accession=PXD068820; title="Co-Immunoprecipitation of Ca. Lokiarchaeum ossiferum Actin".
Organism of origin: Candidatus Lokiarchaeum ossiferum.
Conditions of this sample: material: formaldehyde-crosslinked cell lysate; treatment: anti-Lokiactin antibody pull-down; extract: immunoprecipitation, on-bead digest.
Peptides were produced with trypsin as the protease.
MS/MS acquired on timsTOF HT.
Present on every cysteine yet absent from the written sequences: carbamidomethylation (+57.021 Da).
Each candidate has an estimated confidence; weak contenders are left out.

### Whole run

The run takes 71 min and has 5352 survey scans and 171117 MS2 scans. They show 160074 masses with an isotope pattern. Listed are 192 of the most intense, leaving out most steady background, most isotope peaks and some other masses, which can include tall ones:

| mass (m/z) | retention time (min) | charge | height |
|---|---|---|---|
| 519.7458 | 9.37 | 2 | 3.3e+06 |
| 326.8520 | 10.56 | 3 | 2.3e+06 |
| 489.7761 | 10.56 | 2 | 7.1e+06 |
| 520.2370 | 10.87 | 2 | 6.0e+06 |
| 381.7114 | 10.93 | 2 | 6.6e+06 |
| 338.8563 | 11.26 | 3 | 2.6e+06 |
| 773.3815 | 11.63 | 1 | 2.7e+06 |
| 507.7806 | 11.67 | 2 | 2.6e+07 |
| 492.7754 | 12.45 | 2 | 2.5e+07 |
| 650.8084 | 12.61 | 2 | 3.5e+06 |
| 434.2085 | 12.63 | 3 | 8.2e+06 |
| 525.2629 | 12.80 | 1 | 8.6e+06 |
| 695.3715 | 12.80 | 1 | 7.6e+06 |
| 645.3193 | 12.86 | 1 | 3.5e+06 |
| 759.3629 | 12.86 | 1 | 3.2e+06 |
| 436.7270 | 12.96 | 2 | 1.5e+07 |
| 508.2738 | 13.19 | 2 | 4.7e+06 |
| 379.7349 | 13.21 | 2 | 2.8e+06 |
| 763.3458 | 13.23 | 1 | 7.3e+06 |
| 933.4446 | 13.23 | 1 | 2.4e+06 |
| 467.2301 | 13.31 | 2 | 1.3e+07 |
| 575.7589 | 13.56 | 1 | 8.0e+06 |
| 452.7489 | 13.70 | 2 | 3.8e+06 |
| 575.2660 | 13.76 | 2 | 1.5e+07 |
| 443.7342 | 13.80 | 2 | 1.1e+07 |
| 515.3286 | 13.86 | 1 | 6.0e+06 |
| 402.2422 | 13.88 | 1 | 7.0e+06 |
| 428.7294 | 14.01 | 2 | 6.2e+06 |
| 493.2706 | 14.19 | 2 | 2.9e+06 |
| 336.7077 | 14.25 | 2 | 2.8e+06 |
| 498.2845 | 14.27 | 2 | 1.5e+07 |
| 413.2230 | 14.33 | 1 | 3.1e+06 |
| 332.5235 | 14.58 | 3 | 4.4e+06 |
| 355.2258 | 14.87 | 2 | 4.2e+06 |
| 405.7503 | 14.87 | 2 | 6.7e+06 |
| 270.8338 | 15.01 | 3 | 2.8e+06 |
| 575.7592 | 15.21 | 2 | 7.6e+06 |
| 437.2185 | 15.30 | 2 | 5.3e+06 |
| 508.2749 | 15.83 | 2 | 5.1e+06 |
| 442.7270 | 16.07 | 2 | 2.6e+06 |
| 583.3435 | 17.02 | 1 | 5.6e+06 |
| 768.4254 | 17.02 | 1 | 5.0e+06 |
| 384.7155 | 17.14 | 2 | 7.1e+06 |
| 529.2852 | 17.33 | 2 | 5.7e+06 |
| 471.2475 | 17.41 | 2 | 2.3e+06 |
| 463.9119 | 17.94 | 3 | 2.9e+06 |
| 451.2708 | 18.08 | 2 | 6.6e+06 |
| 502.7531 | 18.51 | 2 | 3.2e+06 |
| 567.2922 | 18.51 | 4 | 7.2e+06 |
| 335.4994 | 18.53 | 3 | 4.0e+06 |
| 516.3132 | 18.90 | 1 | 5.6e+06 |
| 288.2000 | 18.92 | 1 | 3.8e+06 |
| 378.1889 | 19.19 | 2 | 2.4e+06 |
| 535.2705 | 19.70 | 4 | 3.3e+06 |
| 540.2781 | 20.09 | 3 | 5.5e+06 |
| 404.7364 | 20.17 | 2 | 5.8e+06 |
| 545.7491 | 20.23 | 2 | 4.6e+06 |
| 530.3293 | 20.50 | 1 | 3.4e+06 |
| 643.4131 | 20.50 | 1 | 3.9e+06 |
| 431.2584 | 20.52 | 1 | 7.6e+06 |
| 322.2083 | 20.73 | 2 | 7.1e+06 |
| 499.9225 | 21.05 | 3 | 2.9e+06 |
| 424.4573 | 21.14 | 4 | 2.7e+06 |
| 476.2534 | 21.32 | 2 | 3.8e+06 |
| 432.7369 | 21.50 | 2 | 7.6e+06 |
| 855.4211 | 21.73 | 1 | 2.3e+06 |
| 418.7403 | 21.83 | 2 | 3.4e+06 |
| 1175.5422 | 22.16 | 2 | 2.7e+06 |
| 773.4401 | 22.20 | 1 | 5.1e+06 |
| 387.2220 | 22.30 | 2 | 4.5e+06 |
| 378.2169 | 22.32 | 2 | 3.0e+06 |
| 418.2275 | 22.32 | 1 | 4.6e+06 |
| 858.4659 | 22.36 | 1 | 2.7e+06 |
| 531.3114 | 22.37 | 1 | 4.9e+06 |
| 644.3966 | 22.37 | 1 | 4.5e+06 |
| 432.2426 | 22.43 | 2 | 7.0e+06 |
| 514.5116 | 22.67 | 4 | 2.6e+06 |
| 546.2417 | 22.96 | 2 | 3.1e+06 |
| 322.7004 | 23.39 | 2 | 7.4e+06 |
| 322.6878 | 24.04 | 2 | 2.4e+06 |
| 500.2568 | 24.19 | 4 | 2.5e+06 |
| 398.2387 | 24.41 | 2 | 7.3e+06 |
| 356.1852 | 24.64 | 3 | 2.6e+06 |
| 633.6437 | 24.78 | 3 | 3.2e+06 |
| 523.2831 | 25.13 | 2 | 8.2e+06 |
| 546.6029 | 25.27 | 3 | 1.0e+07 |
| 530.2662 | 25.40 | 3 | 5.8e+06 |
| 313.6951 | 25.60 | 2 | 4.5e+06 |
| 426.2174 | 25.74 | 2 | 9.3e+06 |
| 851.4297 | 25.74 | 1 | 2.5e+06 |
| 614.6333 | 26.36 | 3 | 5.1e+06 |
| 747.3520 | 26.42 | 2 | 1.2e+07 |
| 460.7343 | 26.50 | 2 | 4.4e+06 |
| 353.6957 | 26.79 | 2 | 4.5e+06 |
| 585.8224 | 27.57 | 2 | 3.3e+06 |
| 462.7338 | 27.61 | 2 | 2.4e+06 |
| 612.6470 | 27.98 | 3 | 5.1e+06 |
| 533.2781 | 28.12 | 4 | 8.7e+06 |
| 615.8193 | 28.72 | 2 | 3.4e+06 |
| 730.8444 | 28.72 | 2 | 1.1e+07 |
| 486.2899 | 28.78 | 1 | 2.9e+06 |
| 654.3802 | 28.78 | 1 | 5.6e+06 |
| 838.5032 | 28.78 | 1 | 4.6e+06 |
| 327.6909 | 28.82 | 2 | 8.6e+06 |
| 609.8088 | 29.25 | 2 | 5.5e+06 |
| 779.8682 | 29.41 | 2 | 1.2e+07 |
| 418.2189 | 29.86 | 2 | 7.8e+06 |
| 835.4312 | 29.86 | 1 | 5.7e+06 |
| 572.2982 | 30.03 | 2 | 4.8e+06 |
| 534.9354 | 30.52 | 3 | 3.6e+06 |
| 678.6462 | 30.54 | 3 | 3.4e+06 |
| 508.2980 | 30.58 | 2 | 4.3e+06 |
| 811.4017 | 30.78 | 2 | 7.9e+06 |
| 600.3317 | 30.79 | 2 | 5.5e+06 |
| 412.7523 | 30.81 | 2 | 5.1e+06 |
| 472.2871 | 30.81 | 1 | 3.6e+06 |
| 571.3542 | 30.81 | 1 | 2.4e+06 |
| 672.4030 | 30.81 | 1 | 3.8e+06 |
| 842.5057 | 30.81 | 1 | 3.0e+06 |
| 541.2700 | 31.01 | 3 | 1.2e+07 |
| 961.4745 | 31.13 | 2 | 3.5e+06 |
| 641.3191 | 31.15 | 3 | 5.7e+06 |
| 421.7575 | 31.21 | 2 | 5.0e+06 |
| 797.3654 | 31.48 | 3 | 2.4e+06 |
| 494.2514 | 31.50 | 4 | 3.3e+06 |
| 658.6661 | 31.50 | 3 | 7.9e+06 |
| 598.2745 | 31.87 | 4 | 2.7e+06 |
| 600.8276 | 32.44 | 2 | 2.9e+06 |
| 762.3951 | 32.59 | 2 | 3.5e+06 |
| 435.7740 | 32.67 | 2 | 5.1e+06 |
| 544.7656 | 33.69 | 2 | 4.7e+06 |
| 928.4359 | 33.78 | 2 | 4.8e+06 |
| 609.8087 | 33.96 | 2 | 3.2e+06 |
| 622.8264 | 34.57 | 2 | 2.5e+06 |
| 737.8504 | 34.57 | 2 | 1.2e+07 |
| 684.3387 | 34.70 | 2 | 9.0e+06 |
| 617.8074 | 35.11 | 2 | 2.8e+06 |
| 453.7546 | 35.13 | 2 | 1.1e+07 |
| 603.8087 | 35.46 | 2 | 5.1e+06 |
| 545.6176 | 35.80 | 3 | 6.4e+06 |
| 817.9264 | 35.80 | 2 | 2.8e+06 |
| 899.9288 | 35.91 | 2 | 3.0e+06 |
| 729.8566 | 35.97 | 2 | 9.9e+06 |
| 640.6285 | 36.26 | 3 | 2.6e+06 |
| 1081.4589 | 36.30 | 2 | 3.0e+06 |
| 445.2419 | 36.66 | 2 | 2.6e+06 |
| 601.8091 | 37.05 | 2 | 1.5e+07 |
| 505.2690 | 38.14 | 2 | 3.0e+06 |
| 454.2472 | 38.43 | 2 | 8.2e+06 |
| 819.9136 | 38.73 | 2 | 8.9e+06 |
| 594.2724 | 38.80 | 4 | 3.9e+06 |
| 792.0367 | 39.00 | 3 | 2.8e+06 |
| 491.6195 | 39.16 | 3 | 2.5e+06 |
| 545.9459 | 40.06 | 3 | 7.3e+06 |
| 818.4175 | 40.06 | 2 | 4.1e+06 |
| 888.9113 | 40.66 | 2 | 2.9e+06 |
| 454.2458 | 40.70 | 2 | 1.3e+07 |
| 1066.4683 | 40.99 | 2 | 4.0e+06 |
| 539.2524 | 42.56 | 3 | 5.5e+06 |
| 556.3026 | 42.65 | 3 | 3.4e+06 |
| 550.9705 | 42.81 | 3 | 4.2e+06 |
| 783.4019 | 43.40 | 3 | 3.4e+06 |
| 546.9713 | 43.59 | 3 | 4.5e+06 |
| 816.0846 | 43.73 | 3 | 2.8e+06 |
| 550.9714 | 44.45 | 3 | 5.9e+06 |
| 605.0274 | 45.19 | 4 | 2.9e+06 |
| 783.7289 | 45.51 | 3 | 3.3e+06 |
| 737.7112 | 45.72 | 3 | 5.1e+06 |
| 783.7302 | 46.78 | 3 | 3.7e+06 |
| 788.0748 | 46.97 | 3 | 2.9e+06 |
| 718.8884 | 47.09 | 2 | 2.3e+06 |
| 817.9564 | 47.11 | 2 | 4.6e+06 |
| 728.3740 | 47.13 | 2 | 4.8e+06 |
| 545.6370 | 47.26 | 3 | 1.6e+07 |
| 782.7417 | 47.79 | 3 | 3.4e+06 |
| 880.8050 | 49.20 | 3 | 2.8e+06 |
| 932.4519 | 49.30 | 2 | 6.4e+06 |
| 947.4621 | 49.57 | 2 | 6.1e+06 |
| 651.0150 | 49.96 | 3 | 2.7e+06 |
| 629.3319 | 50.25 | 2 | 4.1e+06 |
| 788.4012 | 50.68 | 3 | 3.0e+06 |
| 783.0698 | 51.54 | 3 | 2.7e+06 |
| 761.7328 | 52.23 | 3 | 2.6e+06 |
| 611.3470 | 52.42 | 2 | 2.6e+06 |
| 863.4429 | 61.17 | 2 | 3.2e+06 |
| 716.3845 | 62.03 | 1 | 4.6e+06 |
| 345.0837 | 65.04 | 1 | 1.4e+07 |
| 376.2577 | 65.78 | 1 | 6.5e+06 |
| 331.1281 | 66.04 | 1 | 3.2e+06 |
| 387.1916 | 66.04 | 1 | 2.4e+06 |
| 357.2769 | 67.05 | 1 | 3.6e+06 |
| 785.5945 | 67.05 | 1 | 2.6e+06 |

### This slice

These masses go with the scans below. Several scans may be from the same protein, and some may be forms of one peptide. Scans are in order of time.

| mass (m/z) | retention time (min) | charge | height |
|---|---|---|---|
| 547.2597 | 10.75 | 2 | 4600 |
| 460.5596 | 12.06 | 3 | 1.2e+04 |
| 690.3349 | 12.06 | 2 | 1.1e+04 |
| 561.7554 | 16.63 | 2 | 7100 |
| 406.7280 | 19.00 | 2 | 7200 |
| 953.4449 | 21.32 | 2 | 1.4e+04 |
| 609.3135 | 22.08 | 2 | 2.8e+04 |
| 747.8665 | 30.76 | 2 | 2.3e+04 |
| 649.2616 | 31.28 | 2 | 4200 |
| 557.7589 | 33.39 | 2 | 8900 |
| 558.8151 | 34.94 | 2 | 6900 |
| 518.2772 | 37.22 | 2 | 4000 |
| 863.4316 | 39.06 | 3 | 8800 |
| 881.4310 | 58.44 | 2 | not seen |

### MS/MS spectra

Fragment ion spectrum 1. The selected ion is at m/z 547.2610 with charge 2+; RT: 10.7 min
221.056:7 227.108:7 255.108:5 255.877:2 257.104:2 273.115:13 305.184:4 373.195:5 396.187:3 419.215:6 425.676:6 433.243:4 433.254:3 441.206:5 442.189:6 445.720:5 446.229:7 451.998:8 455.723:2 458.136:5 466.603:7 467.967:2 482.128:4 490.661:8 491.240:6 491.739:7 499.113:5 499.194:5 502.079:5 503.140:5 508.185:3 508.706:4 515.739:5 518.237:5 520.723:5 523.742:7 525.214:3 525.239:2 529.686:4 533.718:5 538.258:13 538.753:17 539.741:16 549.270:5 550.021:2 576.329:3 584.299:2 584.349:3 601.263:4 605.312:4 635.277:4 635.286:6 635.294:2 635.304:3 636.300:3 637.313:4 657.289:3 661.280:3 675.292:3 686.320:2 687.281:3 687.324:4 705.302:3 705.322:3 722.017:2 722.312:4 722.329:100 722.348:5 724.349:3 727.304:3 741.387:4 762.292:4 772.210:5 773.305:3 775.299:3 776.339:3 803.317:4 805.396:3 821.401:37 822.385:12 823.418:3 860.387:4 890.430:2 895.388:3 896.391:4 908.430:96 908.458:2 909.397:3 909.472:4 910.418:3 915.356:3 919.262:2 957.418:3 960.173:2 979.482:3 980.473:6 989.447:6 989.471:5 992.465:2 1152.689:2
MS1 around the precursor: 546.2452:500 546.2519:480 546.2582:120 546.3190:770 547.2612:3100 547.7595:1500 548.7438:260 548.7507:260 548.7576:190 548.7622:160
Assignment: NASVSSDQTGK
Match confidence: very high, 99%
Annotation: y3 (305.184); y4 (433.243); y6 (635.304); y7 (722.329); y8 (821.401); y9 (908.430); y10 (979.482); b3 (273.115); b7 (661.280); y7-NH3 (705.302); y9-H2O (890.430); y9-H2O++ (445.720); b3-H2O (255.108); b5-H2O (441.206); b5-NH3 (442.189); p-H2O++ (538.258); p-NH3++ (538.753)

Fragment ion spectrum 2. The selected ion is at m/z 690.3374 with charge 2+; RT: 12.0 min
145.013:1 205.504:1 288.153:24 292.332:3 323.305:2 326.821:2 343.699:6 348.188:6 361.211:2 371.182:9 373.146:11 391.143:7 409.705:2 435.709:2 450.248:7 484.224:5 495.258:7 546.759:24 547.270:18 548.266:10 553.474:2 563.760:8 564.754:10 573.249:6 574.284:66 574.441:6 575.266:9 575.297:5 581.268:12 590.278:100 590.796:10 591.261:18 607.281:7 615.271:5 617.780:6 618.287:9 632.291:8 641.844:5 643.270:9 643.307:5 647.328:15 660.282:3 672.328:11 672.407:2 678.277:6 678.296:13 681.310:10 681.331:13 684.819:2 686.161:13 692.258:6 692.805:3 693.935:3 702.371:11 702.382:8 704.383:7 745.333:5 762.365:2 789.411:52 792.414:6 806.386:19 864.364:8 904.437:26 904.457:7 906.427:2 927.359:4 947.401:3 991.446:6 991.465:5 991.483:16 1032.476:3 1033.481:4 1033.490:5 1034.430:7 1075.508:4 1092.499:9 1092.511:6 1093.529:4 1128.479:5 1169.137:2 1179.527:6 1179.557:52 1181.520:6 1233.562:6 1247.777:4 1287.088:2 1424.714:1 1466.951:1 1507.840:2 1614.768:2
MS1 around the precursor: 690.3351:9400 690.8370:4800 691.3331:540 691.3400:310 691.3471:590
Assignment: SISTSDSKPENSK
Match confidence: very high, 99%
Annotation: y3 (348.188); y5 (574.284); y6 (702.382); y7 (789.411); y8 (904.437); y9 (991.465); y10 (1092.511); y10++ (546.759); y11 (1179.557); y11++ (590.278); b3 (288.153); b6 (591.261); b7 (678.296); b8 (806.386); b10 (1032.476); b12 (1233.562); y10-NH3 (1075.508); y11-H2O++ (581.268); b6-H2O (573.249); b7-H2O (660.282); b11-H2O++ (564.754); p-H2O++ (681.331); int. STSD (391.143)

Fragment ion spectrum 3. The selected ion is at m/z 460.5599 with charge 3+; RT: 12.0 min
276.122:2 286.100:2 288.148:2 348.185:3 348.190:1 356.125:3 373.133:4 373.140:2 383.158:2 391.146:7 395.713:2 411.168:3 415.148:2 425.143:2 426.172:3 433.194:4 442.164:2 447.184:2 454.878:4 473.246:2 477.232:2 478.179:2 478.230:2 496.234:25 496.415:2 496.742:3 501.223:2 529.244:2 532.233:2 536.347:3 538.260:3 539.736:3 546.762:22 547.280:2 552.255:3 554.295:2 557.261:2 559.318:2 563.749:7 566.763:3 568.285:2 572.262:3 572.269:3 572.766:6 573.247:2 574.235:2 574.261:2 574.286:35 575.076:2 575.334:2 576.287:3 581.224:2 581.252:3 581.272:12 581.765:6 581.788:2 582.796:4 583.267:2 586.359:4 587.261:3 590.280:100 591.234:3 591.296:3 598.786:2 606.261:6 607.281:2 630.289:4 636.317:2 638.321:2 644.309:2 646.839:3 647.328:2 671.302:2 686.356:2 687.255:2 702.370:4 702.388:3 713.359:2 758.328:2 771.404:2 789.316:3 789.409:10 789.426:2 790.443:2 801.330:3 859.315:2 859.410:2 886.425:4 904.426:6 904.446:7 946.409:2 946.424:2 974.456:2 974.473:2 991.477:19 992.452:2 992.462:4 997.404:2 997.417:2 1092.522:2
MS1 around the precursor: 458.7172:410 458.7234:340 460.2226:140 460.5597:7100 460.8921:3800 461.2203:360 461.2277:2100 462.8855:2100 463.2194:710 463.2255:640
The same neutral mass as scan 2, at another charge and at about the same time. The peaks in common include that scan's y5, y6, y7, y8, y9, y10, y10++ and y11++.
Assignment: SISTSDSKPENSK
Match confidence: very high, 99%
Annotation: y3 (348.190); y4 (477.232); y5 (574.286); y6 (702.370); y7 (789.409); y8 (904.446); y9 (991.477); y9++ (496.234); y10 (1092.522); y10++ (546.762); y11++ (590.280); y5-NH3 (557.261); y7-H2O (771.404); y9-NH3 (974.456); y11-H2O++ (581.272); y11-NH3++ (581.765); b6-H2O (573.247); b9-NH3 (886.425); p-NH3+++ (454.878); int. STS (276.122); int. STSD (391.146)

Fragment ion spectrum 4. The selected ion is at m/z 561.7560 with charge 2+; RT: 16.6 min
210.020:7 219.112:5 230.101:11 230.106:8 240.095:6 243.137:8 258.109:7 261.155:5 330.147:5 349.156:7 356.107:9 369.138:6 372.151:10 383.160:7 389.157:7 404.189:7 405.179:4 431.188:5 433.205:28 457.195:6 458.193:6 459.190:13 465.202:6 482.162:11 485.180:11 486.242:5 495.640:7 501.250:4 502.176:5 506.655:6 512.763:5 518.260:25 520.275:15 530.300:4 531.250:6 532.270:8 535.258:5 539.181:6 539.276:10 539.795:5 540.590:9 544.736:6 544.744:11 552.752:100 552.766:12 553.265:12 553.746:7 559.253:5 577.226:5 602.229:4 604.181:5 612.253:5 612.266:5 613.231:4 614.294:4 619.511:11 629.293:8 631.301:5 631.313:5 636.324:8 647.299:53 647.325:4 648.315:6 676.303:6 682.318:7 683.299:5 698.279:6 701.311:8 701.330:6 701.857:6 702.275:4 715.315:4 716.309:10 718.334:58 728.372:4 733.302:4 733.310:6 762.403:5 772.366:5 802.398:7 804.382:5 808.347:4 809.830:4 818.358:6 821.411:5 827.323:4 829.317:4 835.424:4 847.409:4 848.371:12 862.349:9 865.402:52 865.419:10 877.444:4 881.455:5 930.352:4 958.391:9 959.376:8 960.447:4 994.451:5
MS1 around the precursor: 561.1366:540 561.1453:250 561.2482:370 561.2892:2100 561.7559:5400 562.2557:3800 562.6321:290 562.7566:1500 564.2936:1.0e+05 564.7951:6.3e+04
Assignment: QEFAEQENK
Match confidence: very high, 99%
Annotation: y2 (261.155); y4 (518.260); y5 (647.299); y6 (718.334); y7 (865.402); y7++ (433.205); y8 (994.451); b2 (258.109); b3 (405.179); b6 (733.310); b7 (862.349); y5-H2O (629.293); y6-NH3 (701.311); y7-H2O (847.409); y7-NH3 (848.371); b2-H2O (240.095); b4-NH3 (459.190); b6-H2O (715.315); b8-H2O (958.391); b8-NH3 (959.376); p-H2O++ (552.752); int. FA (219.112); int. QEN (372.151)

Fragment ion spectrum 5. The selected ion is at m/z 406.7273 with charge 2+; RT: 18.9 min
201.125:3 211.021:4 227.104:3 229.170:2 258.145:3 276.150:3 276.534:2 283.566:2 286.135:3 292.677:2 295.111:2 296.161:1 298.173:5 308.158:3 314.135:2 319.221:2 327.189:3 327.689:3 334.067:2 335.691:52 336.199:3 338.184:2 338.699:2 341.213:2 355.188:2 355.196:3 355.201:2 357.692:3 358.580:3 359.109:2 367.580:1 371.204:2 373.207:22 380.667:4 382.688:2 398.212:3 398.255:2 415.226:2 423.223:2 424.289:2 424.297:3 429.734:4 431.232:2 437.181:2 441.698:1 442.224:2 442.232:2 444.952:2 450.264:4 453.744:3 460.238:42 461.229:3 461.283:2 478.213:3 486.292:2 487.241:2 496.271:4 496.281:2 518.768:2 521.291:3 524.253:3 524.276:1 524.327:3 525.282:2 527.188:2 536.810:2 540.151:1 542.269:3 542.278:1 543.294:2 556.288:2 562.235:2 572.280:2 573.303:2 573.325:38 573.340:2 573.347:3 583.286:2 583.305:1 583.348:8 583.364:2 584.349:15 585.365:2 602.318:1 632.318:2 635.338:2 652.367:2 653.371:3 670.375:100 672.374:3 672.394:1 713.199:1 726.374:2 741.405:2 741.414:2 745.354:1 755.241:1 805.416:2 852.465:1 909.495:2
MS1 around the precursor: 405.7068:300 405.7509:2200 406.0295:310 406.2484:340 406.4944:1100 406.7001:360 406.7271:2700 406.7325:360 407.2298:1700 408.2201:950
Assignment: AAPLSPEK
Match confidence: very high, 99%
Annotation: y3 (373.207); y4 (460.238); y5 (573.325); y6 (670.375); y6++ (335.691); y7 (741.414); y2-H2O (258.145); y3-H2O (355.196); y4-H2O (442.232); y6-H2O (652.367); p-NH3++ (398.212); int. PE (227.104); int. PLS (298.173); int. SPE (314.135)

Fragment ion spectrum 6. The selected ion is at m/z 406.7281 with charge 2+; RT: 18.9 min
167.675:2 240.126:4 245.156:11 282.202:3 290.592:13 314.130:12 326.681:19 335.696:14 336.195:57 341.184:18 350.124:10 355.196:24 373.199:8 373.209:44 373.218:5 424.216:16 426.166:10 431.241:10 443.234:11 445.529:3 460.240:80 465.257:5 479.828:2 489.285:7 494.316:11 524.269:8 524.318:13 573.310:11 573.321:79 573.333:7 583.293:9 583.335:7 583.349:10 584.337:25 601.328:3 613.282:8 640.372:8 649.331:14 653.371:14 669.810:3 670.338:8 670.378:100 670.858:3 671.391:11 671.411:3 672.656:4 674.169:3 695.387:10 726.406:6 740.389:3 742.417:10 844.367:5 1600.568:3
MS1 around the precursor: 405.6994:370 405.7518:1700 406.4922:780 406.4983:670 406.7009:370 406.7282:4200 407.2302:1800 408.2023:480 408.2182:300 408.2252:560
The same precursor as scan 5 and at about the same time. Recurring here: that scan's y3, y4, y5, y6 and y6++.
Assignment: AAPLSPEK
Match confidence: high, 95%
Annotation: y3 (373.209); y4 (460.240); y5 (573.321); y6 (670.378); y6++ (335.696); y3-H2O (355.196); int. PLSPE (524.269)

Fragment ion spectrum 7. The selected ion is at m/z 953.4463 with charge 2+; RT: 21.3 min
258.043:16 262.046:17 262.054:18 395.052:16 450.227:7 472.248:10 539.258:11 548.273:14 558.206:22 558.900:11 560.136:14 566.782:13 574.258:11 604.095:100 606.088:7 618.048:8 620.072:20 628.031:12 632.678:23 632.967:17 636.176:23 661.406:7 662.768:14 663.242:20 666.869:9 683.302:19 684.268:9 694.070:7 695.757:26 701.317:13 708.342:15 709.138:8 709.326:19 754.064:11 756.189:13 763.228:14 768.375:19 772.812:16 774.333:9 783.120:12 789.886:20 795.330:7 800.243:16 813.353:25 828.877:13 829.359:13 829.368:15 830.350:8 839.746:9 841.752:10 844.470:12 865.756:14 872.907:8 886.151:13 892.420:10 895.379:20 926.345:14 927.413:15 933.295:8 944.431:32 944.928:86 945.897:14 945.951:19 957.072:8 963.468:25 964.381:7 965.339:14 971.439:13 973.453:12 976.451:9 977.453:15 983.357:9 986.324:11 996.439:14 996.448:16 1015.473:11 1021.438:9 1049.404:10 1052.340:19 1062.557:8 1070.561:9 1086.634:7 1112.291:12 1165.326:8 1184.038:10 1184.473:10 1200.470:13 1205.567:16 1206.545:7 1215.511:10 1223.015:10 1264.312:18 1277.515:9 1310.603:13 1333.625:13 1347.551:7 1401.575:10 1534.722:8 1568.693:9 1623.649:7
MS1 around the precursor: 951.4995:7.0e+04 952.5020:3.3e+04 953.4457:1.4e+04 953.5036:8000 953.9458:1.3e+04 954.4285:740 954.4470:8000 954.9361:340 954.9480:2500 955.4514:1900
Assignment: ELENSQQNASNLQESSK
Match confidence: very high, 99%
Annotation: y4 (450.227); y8 (892.420); y9 (963.468); y10++ (539.258); y11 (1205.567); y12 (1333.625); y14 (1534.722); b6 (701.317); b7 (829.368); b11 (1215.511); b6-H2O (683.302); b6-NH3 (684.268); b9-H2O (996.439); b12-H2O (1310.603); b14-NH3 (1568.693); p-H2O++ (944.431); p-NH3++ (944.928)

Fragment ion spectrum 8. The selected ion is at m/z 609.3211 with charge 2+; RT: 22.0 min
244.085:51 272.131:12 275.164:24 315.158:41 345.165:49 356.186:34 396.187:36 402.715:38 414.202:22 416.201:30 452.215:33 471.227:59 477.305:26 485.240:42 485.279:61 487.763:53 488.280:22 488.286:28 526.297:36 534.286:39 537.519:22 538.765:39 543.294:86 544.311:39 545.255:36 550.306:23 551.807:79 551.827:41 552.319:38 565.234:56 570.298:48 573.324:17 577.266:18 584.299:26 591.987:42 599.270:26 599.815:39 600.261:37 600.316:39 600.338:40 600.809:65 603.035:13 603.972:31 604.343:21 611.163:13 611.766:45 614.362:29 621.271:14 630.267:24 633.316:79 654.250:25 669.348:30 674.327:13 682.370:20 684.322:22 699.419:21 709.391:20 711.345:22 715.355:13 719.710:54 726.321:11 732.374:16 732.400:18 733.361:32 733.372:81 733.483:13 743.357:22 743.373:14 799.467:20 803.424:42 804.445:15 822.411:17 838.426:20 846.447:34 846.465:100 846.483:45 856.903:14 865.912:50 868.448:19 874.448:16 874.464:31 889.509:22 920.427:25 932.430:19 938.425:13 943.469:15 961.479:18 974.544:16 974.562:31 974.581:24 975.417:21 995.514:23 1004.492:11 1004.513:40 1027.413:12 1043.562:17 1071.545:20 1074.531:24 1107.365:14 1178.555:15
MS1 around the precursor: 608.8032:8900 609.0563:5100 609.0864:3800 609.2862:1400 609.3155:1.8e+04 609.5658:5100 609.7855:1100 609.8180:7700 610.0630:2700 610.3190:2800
Assignment: DQKIEELSQK
Match confidence: moderate, 80%
Competing matches: anything else (very low, 20%)
Annotation: y6 (733.372); y7 (846.465); y8 (974.544); y9++ (551.807); b4 (485.279); b6 (743.357); b8 (943.469); b9 (1071.545); y6-H2O (715.355); y9-NH3++ (543.294); b6-NH3 (726.321); b7-H2O (838.426); p-H2O++ (600.316); p-NH3++ (600.809)

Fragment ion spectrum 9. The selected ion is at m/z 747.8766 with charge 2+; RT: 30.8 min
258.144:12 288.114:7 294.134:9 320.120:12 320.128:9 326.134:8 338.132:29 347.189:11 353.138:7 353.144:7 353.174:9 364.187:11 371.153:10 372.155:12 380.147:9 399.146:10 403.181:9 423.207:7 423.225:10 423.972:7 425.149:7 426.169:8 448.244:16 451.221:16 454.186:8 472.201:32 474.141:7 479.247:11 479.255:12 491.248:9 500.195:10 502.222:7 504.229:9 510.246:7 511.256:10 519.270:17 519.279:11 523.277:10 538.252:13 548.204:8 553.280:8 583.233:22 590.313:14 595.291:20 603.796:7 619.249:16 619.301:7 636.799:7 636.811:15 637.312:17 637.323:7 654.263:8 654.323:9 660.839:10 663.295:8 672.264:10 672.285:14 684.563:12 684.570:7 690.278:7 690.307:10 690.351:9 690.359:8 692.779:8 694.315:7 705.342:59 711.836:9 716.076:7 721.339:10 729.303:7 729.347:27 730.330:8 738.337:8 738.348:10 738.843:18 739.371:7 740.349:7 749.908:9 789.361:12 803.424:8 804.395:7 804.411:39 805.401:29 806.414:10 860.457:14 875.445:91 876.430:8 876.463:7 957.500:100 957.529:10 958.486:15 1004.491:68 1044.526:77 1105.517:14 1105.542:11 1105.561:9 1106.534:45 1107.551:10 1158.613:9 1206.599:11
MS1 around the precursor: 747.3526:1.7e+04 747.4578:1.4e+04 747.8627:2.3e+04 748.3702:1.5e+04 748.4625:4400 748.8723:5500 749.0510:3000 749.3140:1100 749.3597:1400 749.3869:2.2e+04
Assignment: SSYISPGLAQSQEK
Match confidence: very high, 99%
Annotation: y4 (491.248); y5 (619.301); y6 (690.351); y7 (803.424); y8 (860.457); y9 (957.500); y9++ (479.255); y10 (1044.526); y12++ (660.839); b3 (338.132); b4 (451.221); b5 (538.252); b8 (805.401); b9 (876.430); b10 (1004.491); y2-H2O (258.144); b3-H2O (320.128); a4 (423.225); p-NH3++ (739.371); int. SYI (364.187)
Probable co-eluting peptide: GETTTEAVDAATAEK [z=2] - y3 (347.189); y5 (519.279); y6 (590.313); y7 (705.342); b8 (789.361); y8 (804.411); y9 (875.445); y11 (1105.542)

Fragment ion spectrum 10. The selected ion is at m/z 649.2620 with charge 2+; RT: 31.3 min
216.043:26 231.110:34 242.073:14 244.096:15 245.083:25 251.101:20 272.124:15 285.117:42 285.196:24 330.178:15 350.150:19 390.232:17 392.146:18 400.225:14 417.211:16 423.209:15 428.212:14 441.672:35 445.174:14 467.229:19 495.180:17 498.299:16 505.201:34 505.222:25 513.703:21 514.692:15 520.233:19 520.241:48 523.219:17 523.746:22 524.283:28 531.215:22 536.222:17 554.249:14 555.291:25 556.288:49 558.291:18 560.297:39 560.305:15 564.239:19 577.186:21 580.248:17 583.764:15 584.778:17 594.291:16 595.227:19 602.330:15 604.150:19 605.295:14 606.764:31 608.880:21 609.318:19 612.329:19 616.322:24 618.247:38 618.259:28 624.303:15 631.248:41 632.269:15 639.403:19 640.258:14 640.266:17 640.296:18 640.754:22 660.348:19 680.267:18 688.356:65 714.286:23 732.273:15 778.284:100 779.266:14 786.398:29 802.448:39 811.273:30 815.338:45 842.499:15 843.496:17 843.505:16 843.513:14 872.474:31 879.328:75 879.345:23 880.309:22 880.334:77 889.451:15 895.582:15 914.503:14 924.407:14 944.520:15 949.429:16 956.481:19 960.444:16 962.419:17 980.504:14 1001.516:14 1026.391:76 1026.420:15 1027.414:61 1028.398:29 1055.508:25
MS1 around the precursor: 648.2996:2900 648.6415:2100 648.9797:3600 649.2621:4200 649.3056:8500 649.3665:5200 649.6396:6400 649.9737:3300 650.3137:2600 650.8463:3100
Assignment: GDVFTCSVM[+15.9949]HE
Match confidence: very high, 99%
Annotation: y2 (285.117); y4 (531.215); y5 (618.259); y6 (778.284); y7 (879.328); y8 (1026.391); y8++ (513.703); b3 (272.124); b5 (520.241); b6 (680.267); y6-CH4SO (714.286); p-H2O++ (640.258); p-NH3++ (640.754); y7 isotope (880.334)

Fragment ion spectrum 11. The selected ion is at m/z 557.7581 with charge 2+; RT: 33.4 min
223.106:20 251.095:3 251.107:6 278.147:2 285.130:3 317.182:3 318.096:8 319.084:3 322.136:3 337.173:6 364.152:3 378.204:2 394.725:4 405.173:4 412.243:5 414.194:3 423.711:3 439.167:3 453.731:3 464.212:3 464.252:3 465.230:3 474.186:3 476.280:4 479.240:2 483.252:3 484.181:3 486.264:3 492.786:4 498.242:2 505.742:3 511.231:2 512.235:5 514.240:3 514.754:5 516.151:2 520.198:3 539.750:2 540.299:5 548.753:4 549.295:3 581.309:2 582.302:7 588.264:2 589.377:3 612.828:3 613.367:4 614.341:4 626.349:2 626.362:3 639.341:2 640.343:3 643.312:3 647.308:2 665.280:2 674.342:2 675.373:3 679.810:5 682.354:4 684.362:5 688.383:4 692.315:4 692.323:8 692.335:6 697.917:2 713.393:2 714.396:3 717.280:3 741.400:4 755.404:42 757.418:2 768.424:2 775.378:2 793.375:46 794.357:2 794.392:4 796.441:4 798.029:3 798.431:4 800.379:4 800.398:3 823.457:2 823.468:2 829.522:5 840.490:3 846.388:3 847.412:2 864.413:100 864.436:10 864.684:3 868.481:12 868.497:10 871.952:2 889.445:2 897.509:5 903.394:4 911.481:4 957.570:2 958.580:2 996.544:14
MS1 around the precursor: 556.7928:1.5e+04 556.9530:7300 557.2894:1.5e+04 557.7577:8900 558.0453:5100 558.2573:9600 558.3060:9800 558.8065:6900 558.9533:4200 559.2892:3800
Assignment: SYATDIEGMK
Match confidence: very high, 98%
Annotation: y4 (464.212); y6 (692.323); y7 (793.375); y8 (864.413); y9++ (514.240); b2 (251.107); b3 (322.136); y7-H2O (775.378); y8-H2O (846.388); y8-H2O++ (423.711); b4-H2O (405.173); b5-H2O (520.198); a2 (223.106); p-H2O++ (548.753)

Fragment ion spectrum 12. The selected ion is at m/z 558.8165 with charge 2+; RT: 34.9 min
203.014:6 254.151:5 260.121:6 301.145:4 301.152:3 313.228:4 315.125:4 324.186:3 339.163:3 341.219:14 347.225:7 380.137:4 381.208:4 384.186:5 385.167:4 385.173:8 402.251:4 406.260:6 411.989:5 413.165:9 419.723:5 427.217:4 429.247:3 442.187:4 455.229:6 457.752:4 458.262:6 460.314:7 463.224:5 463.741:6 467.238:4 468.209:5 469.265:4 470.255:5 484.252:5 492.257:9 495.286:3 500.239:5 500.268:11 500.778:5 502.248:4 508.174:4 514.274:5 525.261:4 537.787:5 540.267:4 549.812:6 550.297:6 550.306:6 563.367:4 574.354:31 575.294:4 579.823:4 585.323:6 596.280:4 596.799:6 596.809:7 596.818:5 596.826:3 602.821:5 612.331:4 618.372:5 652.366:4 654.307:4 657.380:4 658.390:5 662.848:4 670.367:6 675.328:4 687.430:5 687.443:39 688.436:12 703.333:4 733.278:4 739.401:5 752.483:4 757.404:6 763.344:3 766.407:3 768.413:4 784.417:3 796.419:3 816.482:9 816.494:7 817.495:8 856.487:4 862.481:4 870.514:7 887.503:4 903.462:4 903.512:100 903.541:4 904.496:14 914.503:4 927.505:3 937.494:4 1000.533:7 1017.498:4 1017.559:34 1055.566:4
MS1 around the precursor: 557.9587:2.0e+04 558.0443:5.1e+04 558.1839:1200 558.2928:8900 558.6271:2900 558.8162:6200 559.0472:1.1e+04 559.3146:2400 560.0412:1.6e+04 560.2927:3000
Assignment: VNSEINLISK
Match confidence: very high, 99%
Annotation: y3 (347.225); y4 (460.314); y5 (574.354); y6 (687.443); y7 (816.482); y8 (903.512); y9 (1017.559); b3 (301.152); y9-NH3 (1000.533); y9-NH3++ (500.778); b4-NH3 (413.165); b5-H2O (525.261); p-H2O++ (549.812); p-NH3++ (550.306); int. INL (341.219)

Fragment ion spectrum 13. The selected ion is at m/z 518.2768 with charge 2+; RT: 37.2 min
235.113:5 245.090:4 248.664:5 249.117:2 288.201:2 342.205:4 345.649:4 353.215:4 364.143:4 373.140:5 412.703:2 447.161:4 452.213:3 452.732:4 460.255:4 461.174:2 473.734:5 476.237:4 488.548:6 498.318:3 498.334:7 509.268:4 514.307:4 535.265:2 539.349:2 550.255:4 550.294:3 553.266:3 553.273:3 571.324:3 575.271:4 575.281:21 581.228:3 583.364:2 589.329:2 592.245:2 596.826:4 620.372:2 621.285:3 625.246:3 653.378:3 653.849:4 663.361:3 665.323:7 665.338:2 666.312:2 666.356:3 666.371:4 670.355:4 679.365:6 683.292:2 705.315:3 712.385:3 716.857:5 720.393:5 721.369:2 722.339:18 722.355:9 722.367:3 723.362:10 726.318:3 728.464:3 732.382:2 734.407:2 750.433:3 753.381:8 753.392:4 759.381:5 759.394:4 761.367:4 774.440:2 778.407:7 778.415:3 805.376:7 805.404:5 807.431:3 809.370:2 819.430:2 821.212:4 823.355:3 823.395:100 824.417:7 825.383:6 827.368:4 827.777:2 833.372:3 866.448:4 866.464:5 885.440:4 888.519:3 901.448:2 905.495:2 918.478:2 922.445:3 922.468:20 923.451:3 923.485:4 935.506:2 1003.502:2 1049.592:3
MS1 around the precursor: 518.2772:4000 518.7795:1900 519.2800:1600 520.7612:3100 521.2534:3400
Assignment: IVTFDDVAR
Match confidence: high, 95%
Annotation: y4 (460.255); y5 (575.281); y6 (722.355); y7 (823.395); y8 (922.468); y6-NH3 (705.315); y8-H2O++ (452.732); p-H2O++ (509.268)

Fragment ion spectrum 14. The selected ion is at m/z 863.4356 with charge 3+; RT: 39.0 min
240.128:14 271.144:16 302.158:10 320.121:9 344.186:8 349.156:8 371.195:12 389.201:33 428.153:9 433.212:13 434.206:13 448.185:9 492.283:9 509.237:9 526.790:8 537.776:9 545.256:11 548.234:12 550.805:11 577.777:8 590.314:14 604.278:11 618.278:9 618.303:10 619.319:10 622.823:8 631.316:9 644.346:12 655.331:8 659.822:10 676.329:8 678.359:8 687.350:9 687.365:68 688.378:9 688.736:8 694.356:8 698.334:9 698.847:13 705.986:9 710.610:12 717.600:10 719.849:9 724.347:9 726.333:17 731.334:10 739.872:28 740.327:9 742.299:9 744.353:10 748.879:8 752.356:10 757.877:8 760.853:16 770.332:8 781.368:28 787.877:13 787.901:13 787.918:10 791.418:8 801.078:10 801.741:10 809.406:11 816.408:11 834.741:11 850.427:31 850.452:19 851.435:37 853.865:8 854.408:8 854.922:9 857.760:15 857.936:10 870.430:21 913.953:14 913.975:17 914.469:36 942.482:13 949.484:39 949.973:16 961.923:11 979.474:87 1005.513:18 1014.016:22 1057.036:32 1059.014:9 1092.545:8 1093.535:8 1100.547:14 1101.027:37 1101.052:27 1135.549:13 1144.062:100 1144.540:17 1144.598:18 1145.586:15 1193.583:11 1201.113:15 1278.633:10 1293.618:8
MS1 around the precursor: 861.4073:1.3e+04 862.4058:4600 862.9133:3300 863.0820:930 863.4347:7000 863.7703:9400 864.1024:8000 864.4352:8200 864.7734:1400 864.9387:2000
Assignment: STISSSQAPTHGIQTIEYPSDGAIK
Match confidence: very high, 99%
Annotation: y6 (590.314); y7 (687.365); y7++ (344.186); y8 (850.427); y9 (979.474); y10 (1092.545); y11 (1193.583); y17++ (913.975); y18++ (949.484); y20++ (1057.036); y21++ (1100.547); y22++ (1144.062); b4 (389.201); b12++ (577.777); b14++ (698.334); b15++ (748.879); b21++ (1101.027); y10-H2O++ (537.776); y22-NH3++ (1135.549); b4-H2O (371.195); b6-H2O (545.256); b8-H2O (744.353); b15-H2O++ (739.872); p-NH3+++ (857.760); y17++ isotope (914.469); y21++ isotope (1101.052)

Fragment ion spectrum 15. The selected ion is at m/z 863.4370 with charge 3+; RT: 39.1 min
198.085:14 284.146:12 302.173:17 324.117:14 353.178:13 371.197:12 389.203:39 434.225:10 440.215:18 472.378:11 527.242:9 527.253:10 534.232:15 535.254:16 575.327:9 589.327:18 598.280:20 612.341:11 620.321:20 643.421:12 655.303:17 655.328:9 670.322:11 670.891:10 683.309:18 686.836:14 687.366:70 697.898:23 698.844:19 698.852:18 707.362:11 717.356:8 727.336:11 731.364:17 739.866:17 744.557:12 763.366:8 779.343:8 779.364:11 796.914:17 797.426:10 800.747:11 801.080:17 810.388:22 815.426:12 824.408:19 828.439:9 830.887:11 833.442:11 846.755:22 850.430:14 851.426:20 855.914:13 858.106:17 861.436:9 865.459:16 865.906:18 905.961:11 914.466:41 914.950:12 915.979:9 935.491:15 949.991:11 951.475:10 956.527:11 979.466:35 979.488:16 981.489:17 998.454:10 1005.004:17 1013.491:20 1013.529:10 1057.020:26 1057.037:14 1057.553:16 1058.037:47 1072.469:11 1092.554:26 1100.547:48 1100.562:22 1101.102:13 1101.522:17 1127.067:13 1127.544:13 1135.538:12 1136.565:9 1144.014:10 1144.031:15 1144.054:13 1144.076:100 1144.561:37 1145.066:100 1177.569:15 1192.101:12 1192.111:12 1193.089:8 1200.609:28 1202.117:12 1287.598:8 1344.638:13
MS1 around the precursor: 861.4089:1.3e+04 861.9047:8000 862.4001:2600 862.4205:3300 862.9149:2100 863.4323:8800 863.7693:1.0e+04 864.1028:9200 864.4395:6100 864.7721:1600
The same precursor as scan 14 and at about the same time. Recurring here: that scan's b4, y7, y8, y9, y10, y20++, y21++ and y22++.
Assignment: STISSSQAPTHGIQTIEYPSDGAIK
Match confidence: high, 90%
Annotation: y7 (687.366); y8 (850.430); y9 (979.466); y10 (1092.554); y19++ (1013.529); y20++ (1057.037); y21++ (1100.547); y22++ (1144.054); y23++ (1200.609); b3 (302.173); b4 (389.203); b18++ (951.475); y19-NH3++ (1005.004); y22-NH3++ (1135.538); y23-NH3++ (1192.101); b4-H2O (371.197); b15-H2O++ (739.866); b16-NH3++ (796.914); b17-NH3++ (861.436)

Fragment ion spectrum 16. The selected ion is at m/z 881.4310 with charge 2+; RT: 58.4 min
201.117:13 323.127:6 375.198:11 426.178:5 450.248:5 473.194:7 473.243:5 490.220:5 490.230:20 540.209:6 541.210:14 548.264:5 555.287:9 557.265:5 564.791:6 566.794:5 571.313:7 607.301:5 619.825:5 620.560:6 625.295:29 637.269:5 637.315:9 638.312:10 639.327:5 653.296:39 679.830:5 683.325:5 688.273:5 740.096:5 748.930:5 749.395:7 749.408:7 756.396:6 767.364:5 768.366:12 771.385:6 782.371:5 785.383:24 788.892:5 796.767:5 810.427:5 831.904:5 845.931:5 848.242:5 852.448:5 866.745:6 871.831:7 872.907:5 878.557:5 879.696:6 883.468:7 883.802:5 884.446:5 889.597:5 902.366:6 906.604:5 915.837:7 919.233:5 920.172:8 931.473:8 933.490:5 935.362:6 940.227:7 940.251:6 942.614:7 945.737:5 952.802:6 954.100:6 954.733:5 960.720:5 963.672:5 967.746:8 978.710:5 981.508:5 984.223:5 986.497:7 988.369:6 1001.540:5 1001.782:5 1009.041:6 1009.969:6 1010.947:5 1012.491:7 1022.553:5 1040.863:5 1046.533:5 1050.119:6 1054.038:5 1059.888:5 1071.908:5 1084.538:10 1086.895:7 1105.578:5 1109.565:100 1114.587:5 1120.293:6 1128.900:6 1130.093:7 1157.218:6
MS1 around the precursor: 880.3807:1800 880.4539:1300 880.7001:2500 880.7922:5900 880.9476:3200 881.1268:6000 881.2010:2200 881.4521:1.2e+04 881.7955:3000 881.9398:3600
Assignment: INFDYPQVFTEFNK
Match confidence: very high, 99%
Annotation: y5 (638.312); y6 (785.383); y7 (884.446); y8 (1012.491); y9 (1109.565); y9++ (555.287); b3 (375.198); b4 (490.230); b5 (653.296); y6-H2O (767.364); y6-NH3 (768.366); a5 (625.295); p-NH3++ (872.907); int. NFDY (540.209)

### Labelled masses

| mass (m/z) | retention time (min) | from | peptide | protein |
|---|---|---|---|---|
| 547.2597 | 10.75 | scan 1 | NASVSSDQTGK | Uncharacterized protein (A0ABY6HLE5) |
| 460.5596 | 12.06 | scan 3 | SISTSDSKPENSK | Uncharacterized protein (A0ABY6HLE5) |
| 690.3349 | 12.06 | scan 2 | SISTSDSKPENSK | Uncharacterized protein (A0ABY6HLE5) |
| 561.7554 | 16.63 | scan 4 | QEFAEQENK | Uncharacterized protein (A0ABY6HLE5) |
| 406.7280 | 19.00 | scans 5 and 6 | AAPLSPEK | Uncharacterized protein (A0ABY6HLE5) |
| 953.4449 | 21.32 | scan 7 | ELENSQQNASNLQESSK | Uncharacterized protein (A0ABY6HLE5) |
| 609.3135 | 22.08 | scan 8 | DQKIEELSQK (uncertain) | Uncharacterized protein (A0ABY6HLE5), if the peptide is right |
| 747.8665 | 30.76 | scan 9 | SSYISPGLAQSQEK | Uncharacterized protein (A0ABY6HLE5) |
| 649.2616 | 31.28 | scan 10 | GDVFTCSVM[+15.9949]HE | - |
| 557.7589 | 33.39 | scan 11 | SYATDIEGMK | Uncharacterized protein (A0ABY6HLE5) |
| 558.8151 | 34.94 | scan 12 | VNSEINLISK | Uncharacterized protein (A0ABY6HS53) |
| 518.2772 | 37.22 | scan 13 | IVTFDDVAR | Uncharacterized protein (A0ABY6HS53) |
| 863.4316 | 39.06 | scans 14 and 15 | STISSSQAPTHGIQTIEYPSDGAIK | Uncharacterized protein (A0ABY6HLE5) |
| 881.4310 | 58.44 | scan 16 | INFDYPQVFTEFNK | Uncharacterized protein (A0ABY6HS53) |

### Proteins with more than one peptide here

- Scans 1, 2, 3, 4, 5, 6, 7, 9, 11, 14 and 15: 8 peptides of Uncharacterized protein (NEF87_000605, A0ABY6HLE5). These scans cover residues 45-55, 89-115, 141-148, 203-216, 246-258, 262-286 and 293-301 of its 330 residues. Scan 8 may belong here too.
- Scans 12, 13 and 16: 3 peptides of Uncharacterized protein (NEF87_001679, A0ABY6HS53). These scans cover residues 661-674, 731-740 and 819-827 of its 1011 residues.